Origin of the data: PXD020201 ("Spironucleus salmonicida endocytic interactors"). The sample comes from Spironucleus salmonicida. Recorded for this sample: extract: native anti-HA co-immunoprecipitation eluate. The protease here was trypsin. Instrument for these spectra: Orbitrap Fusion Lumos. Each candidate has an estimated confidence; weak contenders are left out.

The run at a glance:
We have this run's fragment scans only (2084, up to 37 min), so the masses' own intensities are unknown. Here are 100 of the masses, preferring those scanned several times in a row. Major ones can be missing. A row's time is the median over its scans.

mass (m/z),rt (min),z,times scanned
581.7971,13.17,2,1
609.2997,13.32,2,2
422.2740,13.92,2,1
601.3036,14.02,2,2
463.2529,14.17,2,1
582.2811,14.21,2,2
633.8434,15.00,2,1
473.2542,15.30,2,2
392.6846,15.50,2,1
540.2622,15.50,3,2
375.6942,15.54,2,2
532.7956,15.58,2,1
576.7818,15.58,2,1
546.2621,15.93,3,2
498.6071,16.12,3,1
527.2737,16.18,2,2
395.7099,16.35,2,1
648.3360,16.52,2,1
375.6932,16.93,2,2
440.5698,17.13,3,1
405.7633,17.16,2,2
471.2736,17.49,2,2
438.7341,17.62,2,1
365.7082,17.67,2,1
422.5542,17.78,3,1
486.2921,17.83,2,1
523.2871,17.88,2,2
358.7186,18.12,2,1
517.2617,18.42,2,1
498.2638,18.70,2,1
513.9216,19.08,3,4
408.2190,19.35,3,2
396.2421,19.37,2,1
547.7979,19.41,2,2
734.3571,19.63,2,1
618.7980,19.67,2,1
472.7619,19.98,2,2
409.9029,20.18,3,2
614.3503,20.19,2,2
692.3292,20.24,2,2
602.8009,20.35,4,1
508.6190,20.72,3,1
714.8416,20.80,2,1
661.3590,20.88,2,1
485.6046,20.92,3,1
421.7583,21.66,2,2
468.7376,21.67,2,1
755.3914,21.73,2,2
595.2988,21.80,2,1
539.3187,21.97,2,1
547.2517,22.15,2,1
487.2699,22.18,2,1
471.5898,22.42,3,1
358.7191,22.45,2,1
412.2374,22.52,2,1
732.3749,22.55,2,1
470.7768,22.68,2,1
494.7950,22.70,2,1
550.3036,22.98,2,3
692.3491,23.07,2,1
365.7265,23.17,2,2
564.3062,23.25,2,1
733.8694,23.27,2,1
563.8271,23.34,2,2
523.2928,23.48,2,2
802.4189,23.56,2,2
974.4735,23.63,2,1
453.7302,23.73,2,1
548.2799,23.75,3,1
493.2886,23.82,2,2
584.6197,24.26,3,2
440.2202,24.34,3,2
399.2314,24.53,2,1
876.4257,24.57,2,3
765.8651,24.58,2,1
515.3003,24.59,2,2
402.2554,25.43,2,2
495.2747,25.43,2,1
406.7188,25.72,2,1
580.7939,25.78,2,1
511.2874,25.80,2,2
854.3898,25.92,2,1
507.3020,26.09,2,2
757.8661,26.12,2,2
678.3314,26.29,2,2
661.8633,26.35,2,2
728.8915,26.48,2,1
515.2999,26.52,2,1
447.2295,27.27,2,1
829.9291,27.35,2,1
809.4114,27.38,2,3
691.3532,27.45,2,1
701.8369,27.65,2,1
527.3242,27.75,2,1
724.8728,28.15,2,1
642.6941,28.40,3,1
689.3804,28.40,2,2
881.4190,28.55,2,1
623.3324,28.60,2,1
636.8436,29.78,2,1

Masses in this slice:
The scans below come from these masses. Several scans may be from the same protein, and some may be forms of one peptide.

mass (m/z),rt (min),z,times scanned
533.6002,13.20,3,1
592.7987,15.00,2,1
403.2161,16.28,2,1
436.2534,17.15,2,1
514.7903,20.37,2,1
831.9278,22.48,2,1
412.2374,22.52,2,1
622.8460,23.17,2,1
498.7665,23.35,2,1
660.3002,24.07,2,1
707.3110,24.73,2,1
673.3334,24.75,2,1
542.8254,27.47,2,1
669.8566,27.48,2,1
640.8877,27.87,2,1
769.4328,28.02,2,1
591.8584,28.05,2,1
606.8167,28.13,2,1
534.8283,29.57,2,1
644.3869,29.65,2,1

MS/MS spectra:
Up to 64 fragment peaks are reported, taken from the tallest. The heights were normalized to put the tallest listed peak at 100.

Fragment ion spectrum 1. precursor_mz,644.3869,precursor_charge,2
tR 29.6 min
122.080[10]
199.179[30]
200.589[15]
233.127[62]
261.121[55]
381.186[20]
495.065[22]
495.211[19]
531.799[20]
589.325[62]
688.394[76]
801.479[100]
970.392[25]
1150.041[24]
Assigned peaks:
m/z 199.18: a2
m/z 233.13: internal-PY-CO
m/z 261.12: internal-PY
m/z 589.33: y5
m/z 688.39: y6
m/z 801.48: y7
Top hit: LIPYIVINNTK 0.90
Protein: Uncharacterized protein (SS50377_11519, V6LUL4)

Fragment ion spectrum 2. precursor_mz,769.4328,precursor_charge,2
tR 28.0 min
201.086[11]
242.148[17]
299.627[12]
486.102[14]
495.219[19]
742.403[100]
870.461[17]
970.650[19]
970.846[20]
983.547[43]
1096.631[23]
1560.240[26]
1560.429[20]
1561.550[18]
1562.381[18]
Assigned peaks:
m/z 201.09: b2
m/z 242.15: internal-LQ
m/z 742.40: y6
m/z 870.46: y7
m/z 983.55: y8
m/z 1096.63: y9
Top hit: AELQLLQPQQLEK 0.90
Protein: Uncharacterized protein (SS50377_11519, V6LUL4)

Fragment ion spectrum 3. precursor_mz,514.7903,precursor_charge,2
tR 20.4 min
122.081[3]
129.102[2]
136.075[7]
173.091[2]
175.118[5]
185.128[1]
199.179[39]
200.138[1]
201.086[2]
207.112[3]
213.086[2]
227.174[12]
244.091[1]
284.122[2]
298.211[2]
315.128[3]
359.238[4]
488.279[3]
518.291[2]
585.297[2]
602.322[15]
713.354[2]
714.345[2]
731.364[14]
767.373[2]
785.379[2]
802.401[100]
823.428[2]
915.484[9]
Assigned peaks:
m/z 173.09: internal-AE-CO
m/z 175.12: y1
m/z 185.13: internal-IA
m/z 199.18: a2
m/z 201.09: internal-AE
m/z 227.17: b2
m/z 244.09: internal-EN
m/z 298.21: b3
m/z 315.13: internal-AEN
m/z 359.24: y3
m/z 488.28: y4
m/z 585.30: y5-NH3
m/z 602.32: y5
m/z 713.35: y6-H2O
m/z 731.36: y6
m/z 785.38: y7-NH3
m/z 802.40: y7
m/z 915.48: y8
Top hit: LIAENEALR 0.99
Protein: Ankyrin repeat-containing protein (SS50377_16810, V6LG10)

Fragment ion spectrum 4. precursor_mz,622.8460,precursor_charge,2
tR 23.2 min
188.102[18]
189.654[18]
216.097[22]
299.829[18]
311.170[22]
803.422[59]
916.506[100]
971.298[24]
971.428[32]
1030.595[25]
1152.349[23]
Assigned peaks:
m/z 188.10: a2
m/z 216.10: b2
m/z 311.17: b3-H2O
m/z 803.42: y7
m/z 916.51: y8
Top hit: NTIINIQTEAK 0.90
Protein: Uncharacterized protein (SS50377_11519, V6LUL4)

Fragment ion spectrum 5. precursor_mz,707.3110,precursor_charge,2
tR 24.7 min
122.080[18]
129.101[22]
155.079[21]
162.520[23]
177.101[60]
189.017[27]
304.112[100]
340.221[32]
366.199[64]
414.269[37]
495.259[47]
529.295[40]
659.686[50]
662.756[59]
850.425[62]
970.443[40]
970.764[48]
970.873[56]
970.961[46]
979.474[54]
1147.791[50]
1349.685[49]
Assigned peaks:
m/z 129.10: y1-H2O
m/z 304.11: b3
m/z 414.27: y4
m/z 529.30: y5
m/z 850.43: y8
m/z 979.47: y9
Top hit: TSDMESSFDIGPK 0.90
Protein: RuvB-like helicase (SS50377_11704, V6M489)

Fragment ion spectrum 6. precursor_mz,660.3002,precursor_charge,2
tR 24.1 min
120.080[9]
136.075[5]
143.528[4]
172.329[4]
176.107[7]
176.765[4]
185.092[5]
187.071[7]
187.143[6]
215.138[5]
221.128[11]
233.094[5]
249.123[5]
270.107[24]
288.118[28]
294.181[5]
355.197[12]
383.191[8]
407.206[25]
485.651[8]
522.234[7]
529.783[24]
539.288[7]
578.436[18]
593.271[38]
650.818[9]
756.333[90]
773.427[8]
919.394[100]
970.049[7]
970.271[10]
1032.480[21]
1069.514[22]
Assigned peaks:
m/z 136.08: Imm-Y
m/z 187.07: b2
m/z 187.14: internal-TL-CO
m/z 215.14: internal-TL
m/z 233.09: internal-MT
m/z 270.11: b3-H2O
m/z 288.12: b3
m/z 383.19: b4-H2O
m/z 407.21: y3
m/z 522.23: y4
m/z 593.27: y5
m/z 756.33: y6
m/z 919.39: y7
m/z 1032.48: y8
Top hit: ADTLYYADMTR 0.99
Protein: Xaa-Pro aminopeptidase (SS50377_11253, V6LVL4)

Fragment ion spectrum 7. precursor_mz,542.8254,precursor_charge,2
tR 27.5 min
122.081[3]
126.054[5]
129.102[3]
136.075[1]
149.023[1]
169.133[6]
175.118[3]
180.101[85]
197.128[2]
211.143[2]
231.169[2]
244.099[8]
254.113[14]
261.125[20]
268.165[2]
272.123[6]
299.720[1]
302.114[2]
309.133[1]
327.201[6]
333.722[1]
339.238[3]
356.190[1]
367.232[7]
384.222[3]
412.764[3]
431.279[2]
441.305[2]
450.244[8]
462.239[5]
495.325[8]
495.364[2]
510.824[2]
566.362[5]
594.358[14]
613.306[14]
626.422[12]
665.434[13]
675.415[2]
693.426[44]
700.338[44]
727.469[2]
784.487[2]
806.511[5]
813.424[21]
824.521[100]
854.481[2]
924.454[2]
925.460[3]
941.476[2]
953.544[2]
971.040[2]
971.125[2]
Assigned peaks:
m/z 197.13: b2-CH4SO
m/z 231.17: y2
m/z 261.13: b2
m/z 268.17: internal-GPL
m/z 327.20: internal-PTK
m/z 367.23: internal-GPLV
m/z 384.22: internal-PTKG
m/z 412.76: y8++
m/z 441.31: y4
m/z 510.82: prec-CH4SO++
m/z 594.36: internal-PTKGPL
m/z 626.42: y6
m/z 727.47: y7
m/z 806.51: y8-H2O
m/z 824.52: y8
m/z 854.48: b8
m/z 953.54: b9
Top hit: LM[+15.9949]PTKGPLVI 0.99
Protein: Ribosomal protein L10 (SS50377_14314, V6LND3)

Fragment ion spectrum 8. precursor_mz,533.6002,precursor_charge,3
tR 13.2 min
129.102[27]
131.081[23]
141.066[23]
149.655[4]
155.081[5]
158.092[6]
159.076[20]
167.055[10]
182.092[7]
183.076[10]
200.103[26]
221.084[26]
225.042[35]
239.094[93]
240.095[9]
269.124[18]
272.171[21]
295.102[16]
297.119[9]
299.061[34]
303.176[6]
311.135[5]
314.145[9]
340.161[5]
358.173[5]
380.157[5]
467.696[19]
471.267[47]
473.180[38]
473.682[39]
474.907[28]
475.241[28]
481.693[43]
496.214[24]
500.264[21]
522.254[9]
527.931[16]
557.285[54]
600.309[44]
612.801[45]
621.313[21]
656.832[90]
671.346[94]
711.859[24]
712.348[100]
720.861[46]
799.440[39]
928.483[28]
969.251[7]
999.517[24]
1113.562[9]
Assigned peaks:
m/z 131.08: a2
m/z 141.07: b2-H2O
m/z 158.09: y1-NH3
m/z 159.08: b2
m/z 200.10: internal-QA
m/z 269.12: b3-H2O
m/z 272.17: y2
m/z 314.15: internal-AQN
m/z 340.16: b4-H2O
m/z 358.17: b4
m/z 471.27: y4
m/z 500.26: y9++
m/z 557.29: y10++
m/z 600.31: y5
m/z 612.80: y11-NH3++
m/z 621.31: y11++
m/z 656.83: y12++
m/z 671.35: y6
m/z 711.86: y13-H2O++
m/z 712.35: y13-NH3++
m/z 720.86: y13++
m/z 799.44: y7
m/z 928.48: y8
m/z 999.52: y9
m/z 1113.56: y10
Top hit: GTQAQNAEKAEAQPR 0.99
Protein: Uncharacterized protein (SS50377_11519, V6LUL4)

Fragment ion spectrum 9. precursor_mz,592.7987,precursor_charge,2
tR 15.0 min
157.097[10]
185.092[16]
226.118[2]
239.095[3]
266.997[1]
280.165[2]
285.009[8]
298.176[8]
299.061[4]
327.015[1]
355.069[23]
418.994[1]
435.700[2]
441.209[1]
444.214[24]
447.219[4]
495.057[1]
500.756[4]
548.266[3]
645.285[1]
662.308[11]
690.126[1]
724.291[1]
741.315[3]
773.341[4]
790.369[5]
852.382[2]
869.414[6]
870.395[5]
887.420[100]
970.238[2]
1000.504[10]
Assigned peaks:
m/z 157.10: a2
m/z 185.09: b2
m/z 226.12: internal-PQ
m/z 280.17: b3-H2O
m/z 298.18: b3
m/z 435.70: y8-NH3++
m/z 441.21: internal-PQNT
m/z 444.21: y8++
m/z 447.22: y4
m/z 500.76: y9++
m/z 548.27: y5
m/z 645.29: y6-NH3
m/z 662.31: y6
m/z 773.34: y7-NH3
m/z 790.37: y7
m/z 869.41: y8-H2O
m/z 870.40: y8-NH3
m/z 887.42: y8
m/z 1000.50: y9
Top hit: SPLPQNTGNEK 0.99
Protein: Uncharacterized protein (SS50377_11519, V6LUL4)

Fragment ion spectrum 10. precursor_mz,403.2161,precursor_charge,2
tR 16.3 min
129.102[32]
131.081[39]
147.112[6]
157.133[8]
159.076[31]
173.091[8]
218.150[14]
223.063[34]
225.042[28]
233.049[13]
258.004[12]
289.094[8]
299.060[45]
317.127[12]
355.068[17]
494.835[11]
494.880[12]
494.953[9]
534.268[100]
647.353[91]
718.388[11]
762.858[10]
Assigned peaks:
m/z 129.10: y1-H2O
m/z 131.08: a2
m/z 147.11: y1
m/z 159.08: b2
m/z 218.15: y2
m/z 317.13: internal-GMQ
m/z 534.27: y5
m/z 647.35: y6
m/z 718.39: y7
Top hit: SALGMQAK 0.99
Protein: Adenylate kinase 2 (SS50377_12479, K7REM3)

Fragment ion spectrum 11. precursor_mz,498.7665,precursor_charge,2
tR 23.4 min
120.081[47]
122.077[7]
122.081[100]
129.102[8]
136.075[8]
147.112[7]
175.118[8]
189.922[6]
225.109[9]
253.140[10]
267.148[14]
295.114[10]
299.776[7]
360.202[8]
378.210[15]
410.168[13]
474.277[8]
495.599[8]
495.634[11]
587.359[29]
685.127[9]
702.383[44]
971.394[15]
Assigned peaks:
m/z 120.08: Imm-F
m/z 175.12: y1
m/z 267.15: a2
m/z 410.17: b3
m/z 474.28: y4
m/z 587.36: y5
m/z 702.38: y6
Top hit: FFDLGNKR 0.99
Protein: Ribosomal protein L10 (SS50377_14314, V6LND3)

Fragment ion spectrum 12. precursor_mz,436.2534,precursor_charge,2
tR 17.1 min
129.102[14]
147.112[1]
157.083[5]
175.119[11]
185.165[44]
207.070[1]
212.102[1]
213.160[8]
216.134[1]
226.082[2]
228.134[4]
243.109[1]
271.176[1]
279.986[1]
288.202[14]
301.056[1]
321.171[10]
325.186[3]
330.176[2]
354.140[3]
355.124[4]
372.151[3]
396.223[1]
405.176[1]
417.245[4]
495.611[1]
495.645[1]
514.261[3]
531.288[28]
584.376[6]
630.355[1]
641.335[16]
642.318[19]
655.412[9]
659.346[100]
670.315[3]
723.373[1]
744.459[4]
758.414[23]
Assigned peaks:
m/z 175.12: y1
m/z 185.17: a2
m/z 213.16: b2
m/z 228.13: internal-VQ
m/z 243.11: internal-QN
m/z 271.18: y2-NH3
m/z 288.20: y2
m/z 321.17: y5-H2O++
m/z 330.18: y5++
m/z 354.14: internal-QNE-H2O
m/z 372.15: internal-QNE
m/z 417.25: y3
m/z 514.26: y4-NH3
m/z 531.29: y4
m/z 641.34: y5-H2O
m/z 642.32: y5-NH3
m/z 659.35: y5
m/z 758.41: y6
Top hit: LVQNELR 0.98
Protein: Uncharacterized protein (SS50377_11519, V6LUL4)

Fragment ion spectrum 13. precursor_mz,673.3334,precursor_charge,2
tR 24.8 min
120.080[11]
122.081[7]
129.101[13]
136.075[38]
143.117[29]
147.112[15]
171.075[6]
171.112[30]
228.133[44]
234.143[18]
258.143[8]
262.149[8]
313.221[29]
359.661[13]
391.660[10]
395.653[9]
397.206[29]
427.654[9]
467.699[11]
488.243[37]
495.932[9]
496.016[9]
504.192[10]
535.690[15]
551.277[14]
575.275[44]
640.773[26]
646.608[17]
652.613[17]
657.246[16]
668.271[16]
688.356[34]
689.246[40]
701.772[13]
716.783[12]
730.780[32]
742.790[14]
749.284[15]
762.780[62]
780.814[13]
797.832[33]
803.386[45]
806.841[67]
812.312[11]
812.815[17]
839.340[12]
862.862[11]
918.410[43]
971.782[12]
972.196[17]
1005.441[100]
Assigned peaks:
m/z 143.12: a2
m/z 171.11: b2
m/z 228.13: b3
m/z 258.14: internal-GLS
m/z 262.15: y2
m/z 488.24: y4
m/z 575.28: y5
m/z 688.36: y6
m/z 803.39: y7
m/z 918.41: y8
m/z 1005.44: y9
Top hit: GLGLSDDLSPESR 0.99
Protein: RuvB-like helicase (SS50377_11704, V6M489)

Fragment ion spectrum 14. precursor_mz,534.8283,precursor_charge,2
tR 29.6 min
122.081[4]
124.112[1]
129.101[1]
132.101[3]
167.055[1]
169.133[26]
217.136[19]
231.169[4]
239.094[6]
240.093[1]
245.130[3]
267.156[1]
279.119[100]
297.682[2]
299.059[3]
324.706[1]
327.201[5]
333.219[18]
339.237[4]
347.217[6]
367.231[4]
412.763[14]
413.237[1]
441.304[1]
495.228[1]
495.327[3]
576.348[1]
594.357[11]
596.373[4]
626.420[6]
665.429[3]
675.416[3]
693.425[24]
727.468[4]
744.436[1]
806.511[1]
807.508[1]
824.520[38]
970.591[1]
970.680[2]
Against scan 7, this peptide measures about 15.99 Da lighter. Recurring here: that scan's y2, y4, y6, y7, y8 and y8++. Moved by the same mass: scan 7's b2 to 245.13.
Assigned peaks:
m/z 132.10: y1
m/z 217.14: a2
m/z 231.17: y2
m/z 245.13: b2
m/z 327.20: internal-PTK
m/z 367.23: internal-GPLV
m/z 412.76: y8++
m/z 441.30: y4
m/z 594.36: internal-PTKGPL
m/z 626.42: y6
m/z 727.47: y7
m/z 806.51: y8-H2O
m/z 824.52: y8
Top hit: LMPTKGPLVI 0.99
Protein: Ribosomal protein L10 (SS50377_14314, V6LND3)

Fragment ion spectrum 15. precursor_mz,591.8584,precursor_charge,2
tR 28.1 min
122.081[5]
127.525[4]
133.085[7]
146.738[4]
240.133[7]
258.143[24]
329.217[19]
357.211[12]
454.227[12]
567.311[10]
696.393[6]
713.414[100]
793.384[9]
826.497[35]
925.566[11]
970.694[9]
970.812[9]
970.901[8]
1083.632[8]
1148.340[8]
Assigned peaks:
m/z 240.13: b3-H2O
m/z 258.14: b3
m/z 329.22: a4
m/z 357.21: b4
m/z 454.23: internal-PLDQ
m/z 567.31: internal-PLDQI
m/z 696.39: y6-NH3
m/z 713.41: y6
m/z 826.50: y7
m/z 925.57: y8
m/z 1083.63: y10
Top hit: VSAVIPLDQIK 0.90
Protein: A-type flavoprotein (SS50377_17720, V6LPN7)

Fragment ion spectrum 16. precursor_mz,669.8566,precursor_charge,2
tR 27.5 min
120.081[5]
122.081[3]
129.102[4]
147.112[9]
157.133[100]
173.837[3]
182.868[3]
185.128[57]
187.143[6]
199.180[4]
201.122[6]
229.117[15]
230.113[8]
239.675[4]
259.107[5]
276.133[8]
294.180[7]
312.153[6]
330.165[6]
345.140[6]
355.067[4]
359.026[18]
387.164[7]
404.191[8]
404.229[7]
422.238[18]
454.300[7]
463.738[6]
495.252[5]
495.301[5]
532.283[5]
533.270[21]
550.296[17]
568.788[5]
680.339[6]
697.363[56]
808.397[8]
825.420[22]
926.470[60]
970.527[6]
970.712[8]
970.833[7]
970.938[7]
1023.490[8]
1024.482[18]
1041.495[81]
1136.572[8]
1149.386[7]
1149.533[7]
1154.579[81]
Assigned peaks:
m/z 120.08: Imm-F
m/z 129.10: y1-H2O
m/z 147.11: y1
m/z 157.13: a2
m/z 185.13: b2
m/z 201.12: internal-LD-CO
m/z 229.12: internal-LD
m/z 230.11: internal-TQ
m/z 276.13: internal-QF
m/z 294.18: y2
m/z 312.15: internal-LDT-H2O
m/z 330.17: internal-LDT
m/z 345.14: internal-DTQ
m/z 404.19: internal-QFQ
m/z 404.23: y3-H2O
m/z 422.24: y3
m/z 463.74: y7++
m/z 532.28: y4-H2O
m/z 533.27: y4-NH3
m/z 550.30: y4
m/z 568.79: y9-H2O++
m/z 680.34: y5-NH3
m/z 697.36: y5
m/z 808.40: y6-NH3
m/z 825.42: y6
m/z 926.47: y7
m/z 1023.49: y8-H2O
m/z 1041.50: y8
m/z 1136.57: y9-H2O
m/z 1154.58: y9
Top hit: AILDTQFQQFK 0.99
Protein: Uncharacterized protein (SS50377_11519, V6LUL4)

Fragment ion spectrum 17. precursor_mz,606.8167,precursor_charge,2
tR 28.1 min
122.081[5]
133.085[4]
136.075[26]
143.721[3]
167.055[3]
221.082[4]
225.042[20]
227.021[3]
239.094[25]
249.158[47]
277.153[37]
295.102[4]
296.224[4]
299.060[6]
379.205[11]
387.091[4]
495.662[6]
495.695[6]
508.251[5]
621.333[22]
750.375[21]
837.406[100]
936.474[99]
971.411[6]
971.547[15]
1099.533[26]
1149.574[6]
Assigned peaks:
m/z 136.08: Imm-Y
m/z 249.16: a2
m/z 277.15: b2
m/z 379.21: y3
m/z 508.25: y4
m/z 621.33: y5
m/z 750.38: y6
m/z 837.41: y7
m/z 936.47: y8
m/z 1099.53: y9
Top hit: IYVSELEFGR 0.99
Protein: Xaa-Pro aminopeptidase (SS50377_11253, V6LVL4)

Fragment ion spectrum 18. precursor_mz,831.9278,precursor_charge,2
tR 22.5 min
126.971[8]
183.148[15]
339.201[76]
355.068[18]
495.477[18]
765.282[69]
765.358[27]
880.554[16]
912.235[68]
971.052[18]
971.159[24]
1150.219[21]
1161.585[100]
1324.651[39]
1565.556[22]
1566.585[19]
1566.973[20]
Assigned peaks:
m/z 183.15: a2
m/z 339.20: b3
m/z 1161.59: y10
m/z 1324.65: y11
Top hit: PIQYPTYNVQQSPK 0.60
Protein: Uncharacterized protein (SS50377_13759, V6LND1), if the peptide is right

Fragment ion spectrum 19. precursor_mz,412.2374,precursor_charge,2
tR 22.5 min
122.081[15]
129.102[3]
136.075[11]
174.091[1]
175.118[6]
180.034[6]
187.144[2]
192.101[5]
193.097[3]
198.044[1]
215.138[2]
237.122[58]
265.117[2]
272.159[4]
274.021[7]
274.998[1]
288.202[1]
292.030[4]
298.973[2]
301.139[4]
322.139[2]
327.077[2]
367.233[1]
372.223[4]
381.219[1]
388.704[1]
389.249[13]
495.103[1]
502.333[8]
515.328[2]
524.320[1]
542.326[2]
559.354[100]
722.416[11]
Assigned peaks:
m/z 136.08: Imm-Y
m/z 175.12: y1
m/z 187.14: internal-IT-CO
m/z 215.14: internal-IT
m/z 237.12: a2
m/z 265.12: b2
m/z 272.16: internal-GIT
m/z 288.20: y2
m/z 322.14: b3
m/z 372.22: y3-NH3
m/z 389.25: y3
m/z 502.33: y4
m/z 542.33: y5-NH3
m/z 559.35: y5
m/z 722.42: y6
Top hit: TYGITIR 0.99
Protein: 60S ribosomal protein L18a (SS50377_11538, V6LVQ9)

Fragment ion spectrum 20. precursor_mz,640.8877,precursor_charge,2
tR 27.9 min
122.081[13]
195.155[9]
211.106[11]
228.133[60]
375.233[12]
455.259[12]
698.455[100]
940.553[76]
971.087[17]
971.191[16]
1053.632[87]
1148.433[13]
Assigned peaks:
m/z 211.11: b2-NH3
m/z 228.13: b2
m/z 375.23: y3
m/z 455.26: b4
m/z 698.46: y6
m/z 940.55: y8
m/z 1053.63: y9
Top hit: VQINQPLISIR 0.99
Protein: Ribosomal protein L10 (SS50377_14314, V6LND3)

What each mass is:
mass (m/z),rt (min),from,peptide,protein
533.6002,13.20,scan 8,GTQAQNAEKAEAQPR,Uncharacterized protein (V6LUL4)
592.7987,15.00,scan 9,SPLPQNTGNEK,Uncharacterized protein (V6LUL4)
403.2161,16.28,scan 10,SALGMQAK,Adenylate kinase 2 (K7REM3)
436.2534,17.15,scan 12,LVQNELR,Uncharacterized protein (V6LUL4)
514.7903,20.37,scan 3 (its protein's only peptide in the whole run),LIAENEALR,Ankyrin repeat-containing protein (V6LG10) (rests on one peptide)
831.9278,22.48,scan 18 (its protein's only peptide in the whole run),PIQYPTYNVQQSPK (uncertain),"Uncharacterized protein (V6LND1), if the peptide is right (rests on one peptide)"
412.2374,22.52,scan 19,TYGITIR,60S ribosomal protein L18a (V6LVQ9)
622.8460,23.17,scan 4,NTIINIQTEAK,Uncharacterized protein (V6LUL4)
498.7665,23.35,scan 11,FFDLGNKR,Ribosomal protein L10 (V6LND3)
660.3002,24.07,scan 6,ADTLYYADMTR,Xaa-Pro aminopeptidase (V6LVL4)
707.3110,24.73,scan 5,TSDMESSFDIGPK,RuvB-like helicase (V6M489)
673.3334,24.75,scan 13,GLGLSDDLSPESR,RuvB-like helicase (V6M489)
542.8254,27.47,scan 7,LM[+15.9949]PTKGPLVI,Ribosomal protein L10 (V6LND3)
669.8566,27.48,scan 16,AILDTQFQQFK,Uncharacterized protein (V6LUL4)
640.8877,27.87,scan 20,VQINQPLISIR,Ribosomal protein L10 (V6LND3)
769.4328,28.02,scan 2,AELQLLQPQQLEK,Uncharacterized protein (V6LUL4)
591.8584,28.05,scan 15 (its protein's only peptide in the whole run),VSAVIPLDQIK,A-type flavoprotein (V6LPN7) (rests on one peptide)
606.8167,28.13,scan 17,IYVSELEFGR,Xaa-Pro aminopeptidase (V6LVL4)
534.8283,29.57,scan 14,LMPTKGPLVI,Ribosomal protein L10 (V6LND3)
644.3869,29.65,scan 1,LIPYIVINNTK,Uncharacterized protein (V6LUL4)

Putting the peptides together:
- Scans 1, 2, 4, 8, 9, 12 and 16: 7 peptides of Uncharacterized protein (SS50377_11519, V6LUL4). These scans cover residues 12-35, 40-50, 214-220, 241-266 and 314-324 of its 379 residues.
- Scans 5 and 13: 2 peptides of RuvB-like helicase (SS50377_11704, V6M489). These scans cover residues 16-28 and 150-162 of its 478 residues.
- Scans 6 and 17: 2 peptides of Xaa-Pro aminopeptidase (SS50377_11253, V6LVL4). These scans cover residues 37-46 and 211-221 of its 358 residues.
- Scans 7, 11, 14 and 20: 3 peptides of Ribosomal protein L10 (SS50377_14314, V6LND3). These scans cover residues 33-40, 129-139 and 199-208 of its 208 residues.